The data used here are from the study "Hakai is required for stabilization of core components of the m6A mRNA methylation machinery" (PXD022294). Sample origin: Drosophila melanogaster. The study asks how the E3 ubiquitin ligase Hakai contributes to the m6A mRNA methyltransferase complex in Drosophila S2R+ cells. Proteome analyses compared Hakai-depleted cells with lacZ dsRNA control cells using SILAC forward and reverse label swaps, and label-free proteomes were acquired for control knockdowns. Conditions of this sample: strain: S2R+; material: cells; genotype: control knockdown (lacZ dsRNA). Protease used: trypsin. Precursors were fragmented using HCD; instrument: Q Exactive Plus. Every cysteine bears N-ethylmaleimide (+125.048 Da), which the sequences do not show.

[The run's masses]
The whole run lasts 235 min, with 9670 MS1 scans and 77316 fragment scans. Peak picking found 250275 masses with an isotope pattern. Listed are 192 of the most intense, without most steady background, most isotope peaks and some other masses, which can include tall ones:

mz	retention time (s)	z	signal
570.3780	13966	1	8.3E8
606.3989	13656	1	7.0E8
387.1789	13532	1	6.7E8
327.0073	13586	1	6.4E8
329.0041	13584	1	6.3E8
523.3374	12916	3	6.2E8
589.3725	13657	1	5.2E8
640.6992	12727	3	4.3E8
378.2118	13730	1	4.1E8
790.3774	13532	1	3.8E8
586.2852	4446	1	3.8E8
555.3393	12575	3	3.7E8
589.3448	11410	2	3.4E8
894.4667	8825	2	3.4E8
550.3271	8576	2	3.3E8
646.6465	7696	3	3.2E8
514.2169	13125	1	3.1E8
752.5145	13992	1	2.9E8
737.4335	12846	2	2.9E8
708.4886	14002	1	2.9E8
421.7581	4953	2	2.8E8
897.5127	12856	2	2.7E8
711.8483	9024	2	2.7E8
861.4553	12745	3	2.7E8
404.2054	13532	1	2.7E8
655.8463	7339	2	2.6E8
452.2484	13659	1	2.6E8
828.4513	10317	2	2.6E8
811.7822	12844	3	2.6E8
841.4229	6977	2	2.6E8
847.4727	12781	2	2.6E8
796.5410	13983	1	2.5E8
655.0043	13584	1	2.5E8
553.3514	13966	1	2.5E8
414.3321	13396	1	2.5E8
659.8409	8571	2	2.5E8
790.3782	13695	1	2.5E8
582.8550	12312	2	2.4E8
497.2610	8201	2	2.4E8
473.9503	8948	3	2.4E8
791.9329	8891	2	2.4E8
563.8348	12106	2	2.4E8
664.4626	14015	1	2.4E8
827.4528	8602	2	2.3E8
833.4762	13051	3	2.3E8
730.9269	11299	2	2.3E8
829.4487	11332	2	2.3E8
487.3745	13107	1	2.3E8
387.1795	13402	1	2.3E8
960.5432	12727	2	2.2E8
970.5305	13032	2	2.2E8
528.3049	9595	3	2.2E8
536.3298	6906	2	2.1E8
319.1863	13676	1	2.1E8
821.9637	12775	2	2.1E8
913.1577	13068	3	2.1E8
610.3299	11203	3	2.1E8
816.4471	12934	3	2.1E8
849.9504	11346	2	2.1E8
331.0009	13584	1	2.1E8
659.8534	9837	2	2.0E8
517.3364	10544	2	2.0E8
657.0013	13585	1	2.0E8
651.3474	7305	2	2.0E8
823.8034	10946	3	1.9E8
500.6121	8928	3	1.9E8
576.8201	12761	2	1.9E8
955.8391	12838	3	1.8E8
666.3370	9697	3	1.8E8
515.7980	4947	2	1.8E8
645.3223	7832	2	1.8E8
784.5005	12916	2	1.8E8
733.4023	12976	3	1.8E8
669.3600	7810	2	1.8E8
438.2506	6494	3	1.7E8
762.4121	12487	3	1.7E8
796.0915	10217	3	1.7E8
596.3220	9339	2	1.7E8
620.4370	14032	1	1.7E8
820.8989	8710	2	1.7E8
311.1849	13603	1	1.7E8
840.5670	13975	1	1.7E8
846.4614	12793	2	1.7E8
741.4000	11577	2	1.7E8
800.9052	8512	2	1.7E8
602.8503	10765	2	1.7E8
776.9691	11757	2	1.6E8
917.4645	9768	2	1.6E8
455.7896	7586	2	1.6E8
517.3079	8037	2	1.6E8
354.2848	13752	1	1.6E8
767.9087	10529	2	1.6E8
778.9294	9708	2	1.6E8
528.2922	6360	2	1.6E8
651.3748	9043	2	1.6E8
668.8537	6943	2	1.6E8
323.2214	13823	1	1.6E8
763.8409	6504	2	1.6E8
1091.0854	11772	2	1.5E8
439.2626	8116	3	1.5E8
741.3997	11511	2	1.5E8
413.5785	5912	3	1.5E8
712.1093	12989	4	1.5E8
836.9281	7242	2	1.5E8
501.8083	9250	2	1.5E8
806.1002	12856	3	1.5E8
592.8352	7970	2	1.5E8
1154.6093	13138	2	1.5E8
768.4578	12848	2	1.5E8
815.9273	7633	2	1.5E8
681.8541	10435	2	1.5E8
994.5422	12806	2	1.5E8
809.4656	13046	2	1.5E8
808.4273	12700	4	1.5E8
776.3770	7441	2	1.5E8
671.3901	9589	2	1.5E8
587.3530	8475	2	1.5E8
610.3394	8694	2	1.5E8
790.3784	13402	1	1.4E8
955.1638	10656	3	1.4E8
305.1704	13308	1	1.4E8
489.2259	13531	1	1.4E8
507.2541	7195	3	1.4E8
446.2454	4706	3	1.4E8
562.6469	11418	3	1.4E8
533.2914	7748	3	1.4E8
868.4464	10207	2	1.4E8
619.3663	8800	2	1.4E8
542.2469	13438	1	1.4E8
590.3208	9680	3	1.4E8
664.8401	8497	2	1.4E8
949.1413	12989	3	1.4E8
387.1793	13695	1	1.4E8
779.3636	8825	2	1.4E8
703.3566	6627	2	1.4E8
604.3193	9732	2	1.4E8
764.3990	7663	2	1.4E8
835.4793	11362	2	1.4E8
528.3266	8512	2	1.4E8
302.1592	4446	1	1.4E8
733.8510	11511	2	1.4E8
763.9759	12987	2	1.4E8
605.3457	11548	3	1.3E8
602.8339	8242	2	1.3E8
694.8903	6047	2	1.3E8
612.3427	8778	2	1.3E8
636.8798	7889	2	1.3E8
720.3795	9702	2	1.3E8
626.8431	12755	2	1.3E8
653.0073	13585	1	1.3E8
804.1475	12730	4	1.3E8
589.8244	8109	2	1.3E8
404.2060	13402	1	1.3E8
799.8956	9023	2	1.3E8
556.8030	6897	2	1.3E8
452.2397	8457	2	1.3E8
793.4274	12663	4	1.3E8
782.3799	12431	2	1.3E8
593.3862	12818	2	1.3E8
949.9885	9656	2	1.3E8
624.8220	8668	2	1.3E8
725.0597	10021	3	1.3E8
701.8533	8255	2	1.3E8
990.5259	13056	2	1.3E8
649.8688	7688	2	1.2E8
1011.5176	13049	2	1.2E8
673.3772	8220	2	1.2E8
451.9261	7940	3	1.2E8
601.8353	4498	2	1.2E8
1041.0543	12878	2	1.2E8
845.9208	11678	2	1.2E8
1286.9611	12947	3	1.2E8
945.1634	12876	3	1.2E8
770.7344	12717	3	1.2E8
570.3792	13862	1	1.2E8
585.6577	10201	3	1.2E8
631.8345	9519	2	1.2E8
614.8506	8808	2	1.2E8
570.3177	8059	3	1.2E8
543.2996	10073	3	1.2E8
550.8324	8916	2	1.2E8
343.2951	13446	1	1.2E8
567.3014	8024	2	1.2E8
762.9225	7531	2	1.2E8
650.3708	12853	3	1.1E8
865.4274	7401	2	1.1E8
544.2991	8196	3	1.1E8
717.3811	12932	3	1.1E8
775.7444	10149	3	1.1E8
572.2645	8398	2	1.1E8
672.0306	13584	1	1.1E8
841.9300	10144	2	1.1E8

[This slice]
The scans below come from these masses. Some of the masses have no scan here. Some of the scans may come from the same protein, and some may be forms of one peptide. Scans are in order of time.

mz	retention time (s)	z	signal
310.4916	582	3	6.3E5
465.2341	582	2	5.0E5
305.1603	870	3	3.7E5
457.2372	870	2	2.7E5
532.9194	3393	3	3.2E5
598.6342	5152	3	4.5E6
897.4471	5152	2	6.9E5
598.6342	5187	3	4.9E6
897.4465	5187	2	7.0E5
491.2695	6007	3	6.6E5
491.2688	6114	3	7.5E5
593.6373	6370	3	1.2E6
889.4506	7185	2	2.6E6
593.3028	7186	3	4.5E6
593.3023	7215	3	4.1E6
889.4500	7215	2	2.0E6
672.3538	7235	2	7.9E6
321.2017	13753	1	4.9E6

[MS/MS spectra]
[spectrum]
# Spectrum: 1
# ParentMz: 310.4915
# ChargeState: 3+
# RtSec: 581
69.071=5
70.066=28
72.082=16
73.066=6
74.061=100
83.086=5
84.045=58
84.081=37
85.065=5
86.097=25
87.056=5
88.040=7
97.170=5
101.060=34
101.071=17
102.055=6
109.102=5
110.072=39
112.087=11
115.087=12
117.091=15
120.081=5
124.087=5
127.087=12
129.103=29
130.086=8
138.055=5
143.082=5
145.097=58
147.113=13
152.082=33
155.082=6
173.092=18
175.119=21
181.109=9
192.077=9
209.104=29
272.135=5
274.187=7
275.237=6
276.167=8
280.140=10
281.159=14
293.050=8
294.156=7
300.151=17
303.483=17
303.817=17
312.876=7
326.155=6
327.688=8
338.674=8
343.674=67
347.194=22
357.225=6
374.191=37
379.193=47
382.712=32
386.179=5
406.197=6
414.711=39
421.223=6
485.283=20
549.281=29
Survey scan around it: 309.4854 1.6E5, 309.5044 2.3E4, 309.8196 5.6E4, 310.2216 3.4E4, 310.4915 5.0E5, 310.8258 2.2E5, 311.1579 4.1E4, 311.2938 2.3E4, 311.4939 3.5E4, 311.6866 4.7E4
Peak assignments:
175.119,y(1) +R
274.187,y(2) +V
421.223,y(3) +M(+15.99)
549.281,y(4) +Q
343.674,y(5)++ +H
379.193,y(6)++ +A
414.711,y(7)++ +A
173.092,b(2) +TA
357.225,y(3)-CH4SO
485.283,y(4)-CH4SO
347.194,y(6)-CH4SO++
382.712,y(7)-CH4SO++
406.197,y(7)-NH3++
155.082,b(2)-H2O
74.061,a(1)
145.097,a(2)
280.140,int AAH
72.082,imm(V)
84.045,imm(Q-NH3)
101.071,imm(Q)
110.072,imm(H)
112.087,imm(R-NH3)
Best hit: TAAHQM(+15.99)VR [high]
Protein: Not1, isoform C (Not1, A8DY81)

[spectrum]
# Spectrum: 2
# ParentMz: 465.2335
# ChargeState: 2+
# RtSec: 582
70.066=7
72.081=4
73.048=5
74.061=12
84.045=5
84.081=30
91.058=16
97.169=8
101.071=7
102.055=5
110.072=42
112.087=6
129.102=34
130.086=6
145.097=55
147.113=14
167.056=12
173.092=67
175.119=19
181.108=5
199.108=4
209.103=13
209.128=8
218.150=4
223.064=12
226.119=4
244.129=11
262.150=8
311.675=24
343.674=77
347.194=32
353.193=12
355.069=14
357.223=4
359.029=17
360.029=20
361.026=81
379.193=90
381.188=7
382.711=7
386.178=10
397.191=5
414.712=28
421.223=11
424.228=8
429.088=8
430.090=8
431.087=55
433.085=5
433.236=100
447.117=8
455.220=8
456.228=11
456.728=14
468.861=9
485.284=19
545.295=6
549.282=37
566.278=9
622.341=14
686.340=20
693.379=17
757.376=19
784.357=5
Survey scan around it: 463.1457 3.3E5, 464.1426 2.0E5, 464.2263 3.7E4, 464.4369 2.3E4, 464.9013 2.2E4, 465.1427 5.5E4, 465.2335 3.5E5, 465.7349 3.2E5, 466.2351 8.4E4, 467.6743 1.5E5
The same neutral mass as scan 1, in a different charge state and at about the same time. Shared peaks include that scan's b(2), y(1), y(3), y(4), y(5)++, y(6)++ and y(7)++.
Peak assignments:
175.119,y(1) +R
421.223,y(3) +M(+15.99)V
549.282,y(4) +Q
686.340,y(5) +H
343.674,y(5)++
757.376,y(6) +A
379.193,y(6)++
414.712,y(7)++ +A
173.092,b(2) +TA
244.129,b(3) +A
381.188,b(4) +H
357.223,y(3)-CH4SO
485.284,y(4)-CH4SO
622.341,y(5)-CH4SO
311.675,y(5)-CH4SO++
693.379,y(6)-CH4SO
347.194,y(6)-CH4SO++
382.711,y(7)-CH4SO++
226.119,b(3)-H2O
74.061,a(1)
145.097,a(2)
353.193,a(4)
433.236,p-CH4SO++
456.228,p-H2O++
181.108,int AH-CO
209.103,int AH
72.081,imm(V)
84.045,imm(Q-NH3)
101.071,imm(Q)
110.072,imm(H)
112.087,imm(R-NH3)
Best hit: TAAHQM(+15.99)VR [high]
Protein: Not1, isoform C (Not1, A8DY81)

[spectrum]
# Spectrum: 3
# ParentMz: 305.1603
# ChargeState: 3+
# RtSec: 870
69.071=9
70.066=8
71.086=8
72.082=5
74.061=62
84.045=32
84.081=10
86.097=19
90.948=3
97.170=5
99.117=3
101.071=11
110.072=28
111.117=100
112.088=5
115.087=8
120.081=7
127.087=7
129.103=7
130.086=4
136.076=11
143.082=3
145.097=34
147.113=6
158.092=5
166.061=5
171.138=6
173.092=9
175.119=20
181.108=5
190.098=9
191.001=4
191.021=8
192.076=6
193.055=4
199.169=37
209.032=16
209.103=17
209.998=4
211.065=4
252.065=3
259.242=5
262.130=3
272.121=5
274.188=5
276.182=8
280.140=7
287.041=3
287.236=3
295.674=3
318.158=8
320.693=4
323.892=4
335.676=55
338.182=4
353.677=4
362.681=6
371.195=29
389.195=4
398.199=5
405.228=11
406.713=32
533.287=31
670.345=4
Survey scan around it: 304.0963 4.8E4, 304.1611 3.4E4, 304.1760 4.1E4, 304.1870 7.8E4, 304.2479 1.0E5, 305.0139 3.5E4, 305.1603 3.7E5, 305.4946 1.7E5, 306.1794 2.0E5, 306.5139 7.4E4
Relative to scan 2, this peptide measures about 15.99 Da lighter. The peaks in common include scan 2's b(2) and y(1). Shifted by that mass, divided by the ion's charge: that scan's y(3) to 405.228, y(4) to 533.287, y(5) to 670.345, y(5)++ to 335.676, y(6)++ to 371.195.
Peak assignments:
175.119,y(1) +R
274.188,y(2) +V
405.228,y(3) +M
533.287,y(4) +Q
670.345,y(5) +H
335.676,y(5)++
371.195,y(6)++ +A
406.713,y(7)++ +A
173.092,b(2) +TA
158.092,y(1)-NH3
362.681,y(6)-NH3++
398.199,y(7)-NH3++
74.061,a(1)
145.097,a(2)
115.087,int AA-CO
143.082,int AA
181.108,int AH-CO
209.103,int AH
280.140,int AAH
72.082,imm(V)
84.045,imm(Q-NH3)
101.071,imm(Q)
110.072,imm(H)
112.088,imm(R-NH3)
Best hit: TAAHQMVR [high]
Protein: Not1, isoform C (Not1, A8DY81)

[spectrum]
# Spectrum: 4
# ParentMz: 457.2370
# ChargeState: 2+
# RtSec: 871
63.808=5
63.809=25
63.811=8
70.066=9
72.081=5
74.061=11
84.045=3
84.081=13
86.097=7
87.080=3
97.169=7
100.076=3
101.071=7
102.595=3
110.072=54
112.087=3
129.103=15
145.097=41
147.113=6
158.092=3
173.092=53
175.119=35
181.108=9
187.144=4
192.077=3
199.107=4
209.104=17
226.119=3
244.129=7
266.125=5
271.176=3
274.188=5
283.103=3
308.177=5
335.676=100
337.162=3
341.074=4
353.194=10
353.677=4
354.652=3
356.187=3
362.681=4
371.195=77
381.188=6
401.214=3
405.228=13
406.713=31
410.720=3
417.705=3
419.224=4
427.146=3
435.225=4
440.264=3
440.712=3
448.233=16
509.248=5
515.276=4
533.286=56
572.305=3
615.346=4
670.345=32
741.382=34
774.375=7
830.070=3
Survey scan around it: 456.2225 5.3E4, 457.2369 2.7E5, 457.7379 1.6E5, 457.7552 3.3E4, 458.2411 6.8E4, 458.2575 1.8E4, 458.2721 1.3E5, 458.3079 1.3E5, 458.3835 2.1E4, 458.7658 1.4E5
Same neutral mass as scan 3, at another charge and at about the same time. Shared peaks include that scan's y(1), y(2), y(3), y(4), y(5), y(5)++, y(6)++ and y(7)++.
Peak assignments:
175.119,y(1) +R
274.188,y(2) +V
405.228,y(3) +M
533.286,y(4) +Q
670.345,y(5) +H
335.676,y(5)++
741.382,y(6) +A
371.195,y(6)++
406.713,y(7)++ +A
173.092,b(2) +TA
244.129,b(3) +A
381.188,b(4) +H
509.248,b(5) +Q
158.092,y(1)-NH3
515.276,y(4)-H2O
362.681,y(6)-NH3++
226.119,b(3)-H2O
74.061,a(1)
145.097,a(2)
353.194,a(4)
448.233,p-H2O++
181.108,int AH-CO
209.104,int AH
266.125,int HQ
337.162,int AHQ
72.081,imm(V)
84.045,imm(Q-NH3)
101.071,imm(Q)
110.072,imm(H)
112.087,imm(R-NH3)
Best hit: TAAHQMVR [high]
Protein: Not1, isoform C (Not1, A8DY81)

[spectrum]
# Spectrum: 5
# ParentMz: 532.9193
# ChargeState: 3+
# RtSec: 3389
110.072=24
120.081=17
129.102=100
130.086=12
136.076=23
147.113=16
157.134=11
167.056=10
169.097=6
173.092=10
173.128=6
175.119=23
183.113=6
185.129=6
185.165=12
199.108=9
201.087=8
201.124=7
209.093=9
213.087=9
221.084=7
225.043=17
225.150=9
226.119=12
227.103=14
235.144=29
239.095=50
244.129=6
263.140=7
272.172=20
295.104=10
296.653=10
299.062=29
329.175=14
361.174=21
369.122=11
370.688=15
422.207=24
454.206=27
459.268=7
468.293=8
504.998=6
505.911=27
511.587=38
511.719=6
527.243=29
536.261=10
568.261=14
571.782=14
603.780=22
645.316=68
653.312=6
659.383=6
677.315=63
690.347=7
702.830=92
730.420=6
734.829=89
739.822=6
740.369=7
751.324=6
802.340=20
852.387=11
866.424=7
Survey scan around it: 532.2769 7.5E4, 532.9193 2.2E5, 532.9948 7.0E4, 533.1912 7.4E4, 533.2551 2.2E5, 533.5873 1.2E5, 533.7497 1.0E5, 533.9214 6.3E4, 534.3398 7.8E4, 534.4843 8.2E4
Peak assignments:
175.119,y(1) +R
296.653,y(4)++ +NRM(+15.99)
361.174,y(5)++ +E
454.206,y(7)++ +AD
511.719,y(8)++ +D
568.261,y(9)++ +L
603.780,y(10)++ +A
677.315,y(11)++ +F
734.829,y(12)++ +D
244.129,b(2) +KD
690.347,b(6)
329.175,y(5)-CH4SO++
422.207,y(7)-CH4SO++
536.261,y(9)-CH4SO++
571.782,y(10)-CH4SO++
645.316,y(11)-CH4SO++
702.830,y(12)-CH4SO++
226.119,b(2)-H2O
227.103,b(2)-NH3
511.587,p-CH4SO+++
527.243,p-NH3+++
120.081,imm(F)
Best hit: KDFALDADENRM(+15.99)R [high]
Protein: Not1, isoform C (Not1, A8DY81)

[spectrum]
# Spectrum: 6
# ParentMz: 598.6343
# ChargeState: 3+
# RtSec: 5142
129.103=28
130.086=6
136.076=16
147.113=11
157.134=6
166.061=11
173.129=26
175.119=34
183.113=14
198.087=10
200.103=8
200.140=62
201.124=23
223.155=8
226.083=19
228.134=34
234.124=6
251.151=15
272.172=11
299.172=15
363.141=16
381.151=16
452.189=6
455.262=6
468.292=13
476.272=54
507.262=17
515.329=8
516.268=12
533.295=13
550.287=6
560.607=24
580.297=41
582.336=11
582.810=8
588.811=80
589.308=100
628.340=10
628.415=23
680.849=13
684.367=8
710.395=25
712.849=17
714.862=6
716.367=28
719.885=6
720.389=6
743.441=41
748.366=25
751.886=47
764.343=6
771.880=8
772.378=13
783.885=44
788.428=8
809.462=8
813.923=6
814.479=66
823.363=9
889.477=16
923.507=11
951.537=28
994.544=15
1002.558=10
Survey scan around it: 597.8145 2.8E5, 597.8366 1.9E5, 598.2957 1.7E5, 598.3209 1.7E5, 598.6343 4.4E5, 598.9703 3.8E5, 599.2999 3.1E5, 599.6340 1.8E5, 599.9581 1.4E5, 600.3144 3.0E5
Peak assignments:
175.119,y(1) +R
788.428,y(7)
889.477,y(8) +T
1002.558,y(9) +I
712.849,y(13)++
748.366,y(14)++ +A
783.885,y(15)++ +A
228.134,b(2) +NL
299.172,b(3) +A
680.849,y(13)-CH4SO++
716.367,y(14)-CH4SO++
751.886,y(15)-CH4SO++
200.140,a(2)
200.103,int AAG
Best hit: NLAAGM(+15.99)AM(+15.99)ITGKDEIAR [fairly high]
Protein: Not1, isoform C (Not1, A8DY81)

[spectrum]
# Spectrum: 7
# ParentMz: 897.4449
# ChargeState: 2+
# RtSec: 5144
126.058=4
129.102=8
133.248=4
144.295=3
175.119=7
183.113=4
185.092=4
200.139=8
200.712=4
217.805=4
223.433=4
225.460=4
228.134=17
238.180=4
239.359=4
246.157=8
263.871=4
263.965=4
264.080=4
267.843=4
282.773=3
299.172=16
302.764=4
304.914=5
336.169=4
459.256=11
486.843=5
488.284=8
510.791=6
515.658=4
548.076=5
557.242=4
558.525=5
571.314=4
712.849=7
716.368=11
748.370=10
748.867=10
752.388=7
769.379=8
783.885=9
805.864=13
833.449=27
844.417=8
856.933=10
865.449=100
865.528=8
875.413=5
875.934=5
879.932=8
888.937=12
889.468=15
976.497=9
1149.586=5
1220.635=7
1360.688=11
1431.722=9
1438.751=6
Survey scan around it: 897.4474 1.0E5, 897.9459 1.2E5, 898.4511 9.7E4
The same neutral mass as scan 6, at another charge and at about the same time. The peaks in common include that scan's b(2), b(3), y(1), y(8), y(13)++, y(14)++ and y(15)++.
Peak assignments:
175.119,y(1) +R
246.157,y(2) +A
488.284,y(4) +EI
889.468,y(8)
1149.586,y(10) +M(+15.99)I
1220.635,y(11) +A
712.849,y(13)++ +GM(+15.99)
748.370,y(14)++ +A
783.885,y(15)++ +A
228.134,b(2) +NL
299.172,b(3) +A
1360.688,y(13)-CH4SO
1431.722,y(14)-CH4SO
716.368,y(14)-CH4SO++
557.242,b(6)-NH3
200.139,a(2)
865.449,p-CH4SO++
888.937,p-NH3++
748.867,y(14)++ isotope
Best hit: NLAAGM(+15.99)AM(+15.99)ITGKDEIAR [high]
Protein: Not1, isoform C (Not1, A8DY81)

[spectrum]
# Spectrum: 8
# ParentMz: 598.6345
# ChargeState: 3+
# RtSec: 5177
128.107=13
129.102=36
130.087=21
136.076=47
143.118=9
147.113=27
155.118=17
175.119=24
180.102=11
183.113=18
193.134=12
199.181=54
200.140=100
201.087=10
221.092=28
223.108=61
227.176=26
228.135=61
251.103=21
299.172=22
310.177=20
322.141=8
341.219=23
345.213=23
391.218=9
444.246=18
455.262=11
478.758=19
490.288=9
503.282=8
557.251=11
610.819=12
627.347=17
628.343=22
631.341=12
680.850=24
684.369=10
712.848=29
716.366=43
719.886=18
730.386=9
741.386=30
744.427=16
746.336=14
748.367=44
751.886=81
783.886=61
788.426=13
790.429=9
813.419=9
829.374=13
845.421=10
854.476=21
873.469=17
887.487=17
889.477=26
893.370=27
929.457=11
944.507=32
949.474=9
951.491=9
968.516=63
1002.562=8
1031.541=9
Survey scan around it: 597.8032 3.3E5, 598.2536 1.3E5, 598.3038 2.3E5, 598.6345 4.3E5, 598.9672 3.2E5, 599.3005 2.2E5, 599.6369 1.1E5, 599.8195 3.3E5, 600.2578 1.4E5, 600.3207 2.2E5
The same precursor as scan 6. Recurring here: scan 6's b(3), y(1), y(7), y(8), y(9), y(13)++, y(14)++ and y(15)++.
Peak assignments:
175.119,y(1) +R
788.426,y(7)
889.477,y(8) +T
1002.562,y(9) +I
610.819,y(11)++ +AM(+15.99)
712.848,y(13)++ +GM(+15.99)
748.367,y(14)++ +A
783.886,y(15)++ +A
228.135,b(2) +NL
299.172,b(3) +A
680.850,y(13)-CH4SO++
716.366,y(14)-CH4SO++
751.886,y(15)-CH4SO++
200.140,a(2)
Best hit: NLAAGM(+15.99)AM(+15.99)ITGKDEIAR [high]
Protein: Not1, isoform C (Not1, A8DY81)
Likely co-fragmented peptide: SYAEIQENIK [z=2] - y(1) 147.113, b(2) 251.103, b(3) 322.141, y(4) 503.282, y(5) 631.341, y(6) 744.427, y(7) 873.469, y(8) 944.507

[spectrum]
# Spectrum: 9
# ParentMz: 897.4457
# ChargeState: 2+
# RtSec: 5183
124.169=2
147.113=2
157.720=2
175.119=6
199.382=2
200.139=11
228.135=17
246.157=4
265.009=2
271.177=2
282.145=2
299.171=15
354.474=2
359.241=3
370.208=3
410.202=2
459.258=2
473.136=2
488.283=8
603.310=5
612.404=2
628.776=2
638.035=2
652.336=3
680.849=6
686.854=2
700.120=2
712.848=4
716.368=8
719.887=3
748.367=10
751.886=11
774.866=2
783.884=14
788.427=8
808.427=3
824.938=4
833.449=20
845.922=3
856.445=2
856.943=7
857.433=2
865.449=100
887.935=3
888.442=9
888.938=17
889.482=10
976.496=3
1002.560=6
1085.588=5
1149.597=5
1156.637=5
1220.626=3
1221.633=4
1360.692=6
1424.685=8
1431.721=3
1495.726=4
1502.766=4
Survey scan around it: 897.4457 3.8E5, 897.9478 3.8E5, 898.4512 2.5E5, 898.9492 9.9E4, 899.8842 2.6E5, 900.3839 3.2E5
The same precursor as scan 7. Shared peaks include scan 7's y(2), y(4), y(8), y(10), y(11), y(13)++, y(14)++ and y(15)++.
Peak assignments:
175.119,y(1) +R
246.157,y(2) +A
359.241,y(3) +I
488.283,y(4) +E
603.310,y(5) +D
788.427,y(7) +GK
889.482,y(8) +T
1002.560,y(9) +I
1149.597,y(10) +M(+15.99)
1220.626,y(11) +A
1424.685,y(13) +GM(+15.99)
712.848,y(13)++
1495.726,y(14) +A
748.367,y(14)++
783.884,y(15)++ +A
228.135,b(2) +NL
299.171,b(3) +A
370.208,b(4) +A
1156.637,y(11)-CH4SO
1360.692,y(13)-CH4SO
680.849,y(13)-CH4SO++
1431.721,y(14)-CH4SO
716.368,y(14)-CH4SO++
1502.766,y(15)-CH4SO
751.886,y(15)-CH4SO++
282.145,b(3)-NH3
410.202,b(5)-NH3
200.139,a(2)
271.177,a(3)
865.449,p-CH4SO++
888.442,p-H2O++
888.938,p-NH3++
1221.633,y(11) isotope
Best hit: NLAAGM(+15.99)AM(+15.99)ITGKDEIAR [high]
Protein: Not1, isoform C (Not1, A8DY81)

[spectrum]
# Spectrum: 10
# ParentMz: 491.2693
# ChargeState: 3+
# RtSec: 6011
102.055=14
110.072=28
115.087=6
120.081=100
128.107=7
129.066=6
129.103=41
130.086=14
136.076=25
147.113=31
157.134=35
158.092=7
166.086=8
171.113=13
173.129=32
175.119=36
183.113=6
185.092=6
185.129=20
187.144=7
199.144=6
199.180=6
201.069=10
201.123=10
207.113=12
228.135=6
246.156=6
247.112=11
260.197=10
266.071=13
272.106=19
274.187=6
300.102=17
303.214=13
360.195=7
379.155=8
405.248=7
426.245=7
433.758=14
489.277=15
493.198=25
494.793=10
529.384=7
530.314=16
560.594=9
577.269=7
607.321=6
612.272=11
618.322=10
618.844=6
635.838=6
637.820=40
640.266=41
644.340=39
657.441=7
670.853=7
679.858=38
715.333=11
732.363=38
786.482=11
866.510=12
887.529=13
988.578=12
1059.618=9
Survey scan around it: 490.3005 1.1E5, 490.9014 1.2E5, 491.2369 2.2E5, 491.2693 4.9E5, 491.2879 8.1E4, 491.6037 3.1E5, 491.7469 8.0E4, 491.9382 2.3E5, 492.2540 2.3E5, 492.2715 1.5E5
Peak assignments:
147.113,y(1) +K
303.214,y(2) +R
529.384,y(4) +II
657.441,y(5) +Q
786.482,y(6) +E
887.529,y(7) +T
988.578,y(8) +T
494.793,y(8)++
1059.618,y(9) +A
530.314,y(9)++
644.340,y(10)++ +C
679.858,y(11)++ +A
185.129,b(2) +IA
129.103,y(1)-H2O
130.086,y(1)-NH3
670.853,y(11)-H2O++
157.134,a(2)
102.055,imm(E)
Best hit: IACATTEQIIRK [high]
Protein: Not1, isoform C (Not1, A8DY81)

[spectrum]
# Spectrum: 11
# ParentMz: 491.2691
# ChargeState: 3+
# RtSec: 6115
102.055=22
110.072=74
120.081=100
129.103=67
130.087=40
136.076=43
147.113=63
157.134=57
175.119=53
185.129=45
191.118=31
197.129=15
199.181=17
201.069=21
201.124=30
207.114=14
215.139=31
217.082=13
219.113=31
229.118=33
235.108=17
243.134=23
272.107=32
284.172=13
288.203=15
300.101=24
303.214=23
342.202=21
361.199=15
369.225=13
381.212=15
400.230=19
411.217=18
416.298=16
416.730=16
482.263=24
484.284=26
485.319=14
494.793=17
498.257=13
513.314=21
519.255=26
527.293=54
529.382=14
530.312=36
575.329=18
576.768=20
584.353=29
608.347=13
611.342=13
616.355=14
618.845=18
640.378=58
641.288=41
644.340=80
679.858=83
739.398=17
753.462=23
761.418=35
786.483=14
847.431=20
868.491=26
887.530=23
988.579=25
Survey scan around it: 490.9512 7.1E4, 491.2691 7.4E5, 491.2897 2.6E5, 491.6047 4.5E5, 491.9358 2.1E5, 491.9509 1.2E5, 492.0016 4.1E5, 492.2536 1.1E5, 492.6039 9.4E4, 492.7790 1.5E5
Same precursor as scan 10, but 2 min later. Recurring here: scan 10's y(4), y(6), y(7), y(8), y(8)++, y(9)++, y(10)++ and y(11)++.
Peak assignments:
147.113,y(1) +K
303.214,y(2) +R
416.298,y(3) +I
529.382,y(4) +I
786.483,y(6) +EQ
887.530,y(7) +T
988.579,y(8) +T
494.793,y(8)++
530.312,y(9)++ +A
644.340,y(10)++ +C
679.858,y(11)++ +A
185.129,b(2) +IA
129.103,y(1)-H2O
130.087,y(1)-NH3
157.134,a(2)
102.055,imm(E)
Best hit: IACATTEQIIRK [high]
Protein: Not1, isoform C (Not1, A8DY81)

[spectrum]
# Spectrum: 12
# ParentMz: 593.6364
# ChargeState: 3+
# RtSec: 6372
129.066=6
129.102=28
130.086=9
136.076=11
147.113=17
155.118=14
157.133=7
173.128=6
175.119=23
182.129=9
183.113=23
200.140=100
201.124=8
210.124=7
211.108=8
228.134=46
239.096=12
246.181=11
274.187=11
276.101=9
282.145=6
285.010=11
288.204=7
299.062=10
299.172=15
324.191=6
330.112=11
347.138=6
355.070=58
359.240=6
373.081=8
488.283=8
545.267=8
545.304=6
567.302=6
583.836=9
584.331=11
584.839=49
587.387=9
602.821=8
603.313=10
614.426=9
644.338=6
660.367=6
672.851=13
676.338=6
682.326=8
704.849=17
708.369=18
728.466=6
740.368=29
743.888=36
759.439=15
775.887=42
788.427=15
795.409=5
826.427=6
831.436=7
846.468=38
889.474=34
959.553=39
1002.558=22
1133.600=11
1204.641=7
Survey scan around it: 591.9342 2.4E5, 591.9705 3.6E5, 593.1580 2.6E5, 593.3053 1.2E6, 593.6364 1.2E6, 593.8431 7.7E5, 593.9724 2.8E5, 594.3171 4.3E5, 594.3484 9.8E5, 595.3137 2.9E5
Peak assignments:
175.119,y(1) +R
359.240,y(3) +IA
488.283,y(4) +E
603.313,y(5) +D
788.427,y(7) +GK
889.474,y(8) +T
1002.558,y(9) +I
1133.600,y(10) +M
567.302,y(10)++
1204.641,y(11) +A
602.821,y(11)++
676.338,y(12)++ +M(+15.99)
704.849,y(13)++ +G
740.368,y(14)++ +A
775.887,y(15)++ +A
228.134,b(2) +NL
299.172,b(3) +A
644.338,y(12)-CH4SO++
672.851,y(13)-CH4SO++
708.369,y(14)-CH4SO++
743.888,y(15)-CH4SO++
210.124,b(2)-H2O
211.108,b(2)-NH3
282.145,b(3)-NH3
200.140,a(2)
129.066,int AG
276.101,int AGM(+15.99)
347.138,int AAGM(+15.99)
Best hit: NLAAGM(+15.99)AMITGKDEIAR with an M+1 precursor [high]
Protein: Not1, isoform C (Not1, A8DY81)

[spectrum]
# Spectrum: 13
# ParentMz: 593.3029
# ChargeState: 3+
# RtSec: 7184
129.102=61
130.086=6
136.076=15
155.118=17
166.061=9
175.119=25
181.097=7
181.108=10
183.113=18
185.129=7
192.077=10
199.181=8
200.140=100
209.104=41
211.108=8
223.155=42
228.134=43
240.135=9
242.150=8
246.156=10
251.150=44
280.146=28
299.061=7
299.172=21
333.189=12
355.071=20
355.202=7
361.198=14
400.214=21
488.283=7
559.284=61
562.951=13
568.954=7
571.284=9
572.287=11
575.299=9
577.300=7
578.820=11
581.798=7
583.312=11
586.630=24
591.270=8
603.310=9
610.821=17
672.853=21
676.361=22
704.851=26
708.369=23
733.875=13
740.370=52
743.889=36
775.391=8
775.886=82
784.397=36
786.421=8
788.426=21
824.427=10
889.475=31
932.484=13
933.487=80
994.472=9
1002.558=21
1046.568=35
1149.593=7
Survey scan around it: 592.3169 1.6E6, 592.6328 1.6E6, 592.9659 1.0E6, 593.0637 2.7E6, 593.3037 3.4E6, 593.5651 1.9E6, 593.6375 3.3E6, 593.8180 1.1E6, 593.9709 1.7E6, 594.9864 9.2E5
Compared with scan 7, this peptide measures about 15.99 Da lighter. Recurring here: scan 7's b(2), b(3), y(1), y(2), y(4), y(8) and y(10). Moved by the same mass, divided by the ion's charge: that scan's y(13)++ to 704.851, y(14)++ to 740.370, y(15)++ to 775.886.
Peak assignments:
175.119,y(1) +R
246.156,y(2) +A
488.283,y(4) +EI
603.310,y(5) +D
788.426,y(7) +GK
889.475,y(8) +T
1002.558,y(9) +I
1149.593,y(10) +M(+15.99)
575.299,y(10)++
610.821,y(11)++ +A
704.851,y(13)++ +GM
740.370,y(14)++ +A
775.886,y(15)++ +A
228.134,b(2) +NL
299.172,b(3) +A
578.820,y(11)-CH4SO++
672.853,y(13)-CH4SO++
708.369,y(14)-CH4SO++
743.889,y(15)-CH4SO++
211.108,b(2)-NH3
200.140,a(2)
Best hit: NLAAGMAM(+15.99)ITGKDEIAR [high]
Protein: Not1, isoform C (Not1, A8DY81)

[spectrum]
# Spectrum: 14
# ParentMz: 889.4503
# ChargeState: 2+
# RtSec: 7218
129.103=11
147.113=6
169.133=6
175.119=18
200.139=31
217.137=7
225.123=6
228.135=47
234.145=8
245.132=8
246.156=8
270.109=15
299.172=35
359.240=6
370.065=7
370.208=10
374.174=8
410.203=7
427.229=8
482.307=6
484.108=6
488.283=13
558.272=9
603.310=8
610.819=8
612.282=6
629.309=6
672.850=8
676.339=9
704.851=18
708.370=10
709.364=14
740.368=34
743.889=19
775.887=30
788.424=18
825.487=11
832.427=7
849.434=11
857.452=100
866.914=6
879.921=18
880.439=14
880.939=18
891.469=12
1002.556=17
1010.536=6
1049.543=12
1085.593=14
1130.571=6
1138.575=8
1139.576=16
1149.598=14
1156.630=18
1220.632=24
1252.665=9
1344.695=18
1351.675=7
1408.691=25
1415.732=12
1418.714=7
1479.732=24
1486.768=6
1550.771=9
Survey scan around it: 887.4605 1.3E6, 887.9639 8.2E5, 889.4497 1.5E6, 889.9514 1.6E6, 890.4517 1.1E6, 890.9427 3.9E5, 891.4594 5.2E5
The same neutral mass as scan 13, at another charge. Shared peaks include scan 13's y(5), y(7), y(9), y(10), y(11)++, y(13)++, y(14)++ and y(15)++.
Peak assignments:
175.119,y(1) +R
246.156,y(2) +A
359.240,y(3) +I
488.283,y(4) +E
603.310,y(5) +D
788.424,y(7) +GK
1002.556,y(9) +IT
1149.598,y(10) +M(+15.99)
1220.632,y(11) +A
610.819,y(11)++
1351.675,y(12) +M
676.339,y(12)++
1408.691,y(13) +G
704.851,y(13)++
1479.732,y(14) +A
740.368,y(14)++
1550.771,y(15) +A
775.887,y(15)++
832.427,y(16)++ +L
228.135,b(2) +NL
299.172,b(3) +A
370.208,b(4) +A
427.229,b(5) +G
558.272,b(6) +M
629.309,b(7) +A
1085.593,y(10)-CH4SO
1156.630,y(11)-CH4SO
1344.695,y(13)-CH4SO
672.850,y(13)-CH4SO++
1415.732,y(14)-CH4SO
708.370,y(14)-CH4SO++
1486.768,y(15)-CH4SO
743.889,y(15)-CH4SO++
410.203,b(5)-NH3
612.282,b(7)-NH3
200.139,a(2)
857.452,p-CH4SO++
880.439,p-H2O++
880.939,p-NH3++
Best hit: NLAAGMAM(+15.99)ITGKDEIAR [high]
Protein: Not1, isoform C (Not1, A8DY81)

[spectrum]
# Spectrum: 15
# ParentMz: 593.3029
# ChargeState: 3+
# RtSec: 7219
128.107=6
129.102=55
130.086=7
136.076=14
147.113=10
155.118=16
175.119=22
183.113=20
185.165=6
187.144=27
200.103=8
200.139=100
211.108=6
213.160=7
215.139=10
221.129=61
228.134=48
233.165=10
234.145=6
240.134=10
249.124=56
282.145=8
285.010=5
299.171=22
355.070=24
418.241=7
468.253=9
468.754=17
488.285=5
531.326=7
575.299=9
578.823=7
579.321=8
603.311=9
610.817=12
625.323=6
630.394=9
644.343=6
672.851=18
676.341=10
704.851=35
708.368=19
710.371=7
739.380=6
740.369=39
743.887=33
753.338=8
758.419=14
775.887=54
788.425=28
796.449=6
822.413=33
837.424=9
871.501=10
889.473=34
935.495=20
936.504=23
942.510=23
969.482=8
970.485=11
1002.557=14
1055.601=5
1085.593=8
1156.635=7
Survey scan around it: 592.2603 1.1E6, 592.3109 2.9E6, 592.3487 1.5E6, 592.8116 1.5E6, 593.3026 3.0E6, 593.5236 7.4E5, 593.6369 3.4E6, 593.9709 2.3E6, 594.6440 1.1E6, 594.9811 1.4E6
Same precursor as scan 13. The peaks in common include that scan's y(7), y(8), y(9), y(10)++, y(11)++, y(13)++, y(14)++ and y(15)++.
Peak assignments:
175.119,y(1) +R
488.285,y(4) +EIA
603.311,y(5) +D
788.425,y(7) +GK
889.473,y(8) +T
1002.557,y(9) +I
575.299,y(10)++ +M(+15.99)
610.817,y(11)++ +A
676.341,y(12)++ +M
704.851,y(13)++ +G
740.369,y(14)++ +A
775.887,y(15)++ +A
228.134,b(2) +NL
299.171,b(3) +A
1085.593,y(10)-CH4SO
1156.635,y(11)-CH4SO
578.823,y(11)-CH4SO++
644.343,y(12)-CH4SO++
672.851,y(13)-CH4SO++
708.368,y(14)-CH4SO++
743.887,y(15)-CH4SO++
211.108,b(2)-NH3
282.145,b(3)-NH3
200.139,a(2)
200.103,int AAG
579.321,y(11)-CH4SO++ isotope
Best hit: NLAAGMAM(+15.99)ITGKDEIAR [high]
Protein: Not1, isoform C (Not1, A8DY81)

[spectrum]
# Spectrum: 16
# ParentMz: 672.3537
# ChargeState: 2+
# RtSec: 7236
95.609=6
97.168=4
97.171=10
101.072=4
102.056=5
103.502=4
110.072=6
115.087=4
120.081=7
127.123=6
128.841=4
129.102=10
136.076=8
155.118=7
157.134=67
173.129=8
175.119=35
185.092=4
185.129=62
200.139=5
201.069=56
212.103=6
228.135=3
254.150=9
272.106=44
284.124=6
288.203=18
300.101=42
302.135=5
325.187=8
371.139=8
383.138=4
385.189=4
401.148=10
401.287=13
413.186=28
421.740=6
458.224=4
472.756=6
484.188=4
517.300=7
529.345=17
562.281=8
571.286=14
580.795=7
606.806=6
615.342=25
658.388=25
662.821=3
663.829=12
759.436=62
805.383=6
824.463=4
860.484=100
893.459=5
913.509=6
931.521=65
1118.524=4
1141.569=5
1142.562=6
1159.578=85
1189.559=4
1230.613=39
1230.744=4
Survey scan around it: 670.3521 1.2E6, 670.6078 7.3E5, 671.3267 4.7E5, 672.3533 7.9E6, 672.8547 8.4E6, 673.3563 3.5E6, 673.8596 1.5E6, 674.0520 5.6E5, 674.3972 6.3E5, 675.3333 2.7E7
Against scan 11, the neutral mass is about 128.09 Da lighter. The peaks in common include that scan's b(2). Shifted by that mass: scan 11's y(2) to 175.119 (y(1) here), y(3) to 288.203 (y(2) here), y(4) to 401.287 (y(3) here), y(6) to 658.388 (y(5) here), y(7) to 759.436 (y(6) here).
Peak assignments:
175.119,y(1) +R
288.203,y(2) +I
401.287,y(3) +I
529.345,y(4) +Q
658.388,y(5) +E
759.436,y(6) +T
860.484,y(7) +T
931.521,y(8) +A
1159.578,y(9) +C
1230.613,y(10) +A
185.129,b(2) +IA
413.186,b(3) +C
421.740,y(7)-H2O++
913.509,y(8)-H2O
1141.569,y(9)-H2O
571.286,y(9)-H2O++
606.806,y(10)-H2O++
157.134,a(2)
385.189,a(3)
272.106,int AC-CO
300.101,int AC
371.139,int ACA
383.138,int CAT-H2O
401.148,int CAT
101.072,imm(Q)
102.056,imm(E)
1142.562,y(9)-H2O isotope
Best hit: IACATTEQIIR [high]
Protein: Not1, isoform C (Not1, A8DY81)

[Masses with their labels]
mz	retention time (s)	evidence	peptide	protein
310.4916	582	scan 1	TAAHQM(+15.99)VR	Not1
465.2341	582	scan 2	TAAHQM(+15.99)VR	Not1
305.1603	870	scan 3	TAAHQMVR	Not1
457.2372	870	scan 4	TAAHQMVR	Not1
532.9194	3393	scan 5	KDFALDADENRM(+15.99)R	Not1
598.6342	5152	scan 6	NLAAGM(+15.99)AM(+15.99)ITGKDEIAR	Not1
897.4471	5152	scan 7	NLAAGM(+15.99)AM(+15.99)ITGKDEIAR	Not1
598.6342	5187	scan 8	NLAAGM(+15.99)AM(+15.99)ITGKDEIAR	Not1
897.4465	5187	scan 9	NLAAGM(+15.99)AM(+15.99)ITGKDEIAR	Not1
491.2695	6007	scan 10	IACATTEQIIRK	Not1
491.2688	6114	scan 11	IACATTEQIIRK	Not1
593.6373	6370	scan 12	NLAAGM(+15.99)AMITGKDEIAR with an M+1 precursor	Not1
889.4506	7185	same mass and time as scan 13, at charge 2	NLAAGMAM(+15.99)ITGKDEIAR	Not1
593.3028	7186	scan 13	NLAAGMAM(+15.99)ITGKDEIAR	Not1
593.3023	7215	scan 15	NLAAGMAM(+15.99)ITGKDEIAR	Not1
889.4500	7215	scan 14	NLAAGMAM(+15.99)ITGKDEIAR	Not1
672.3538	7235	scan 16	IACATTEQIIR	Not1
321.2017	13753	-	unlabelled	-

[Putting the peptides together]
- Scans 1, 2, 3, 4, 5, 6, 7, 8, 9, 10, 11, 12, 13, 14, 15 and 16: 5 peptides of Not1, isoform C (Not1, A8DY81). These scans cover residues 1526-1574 of its 2505 residues.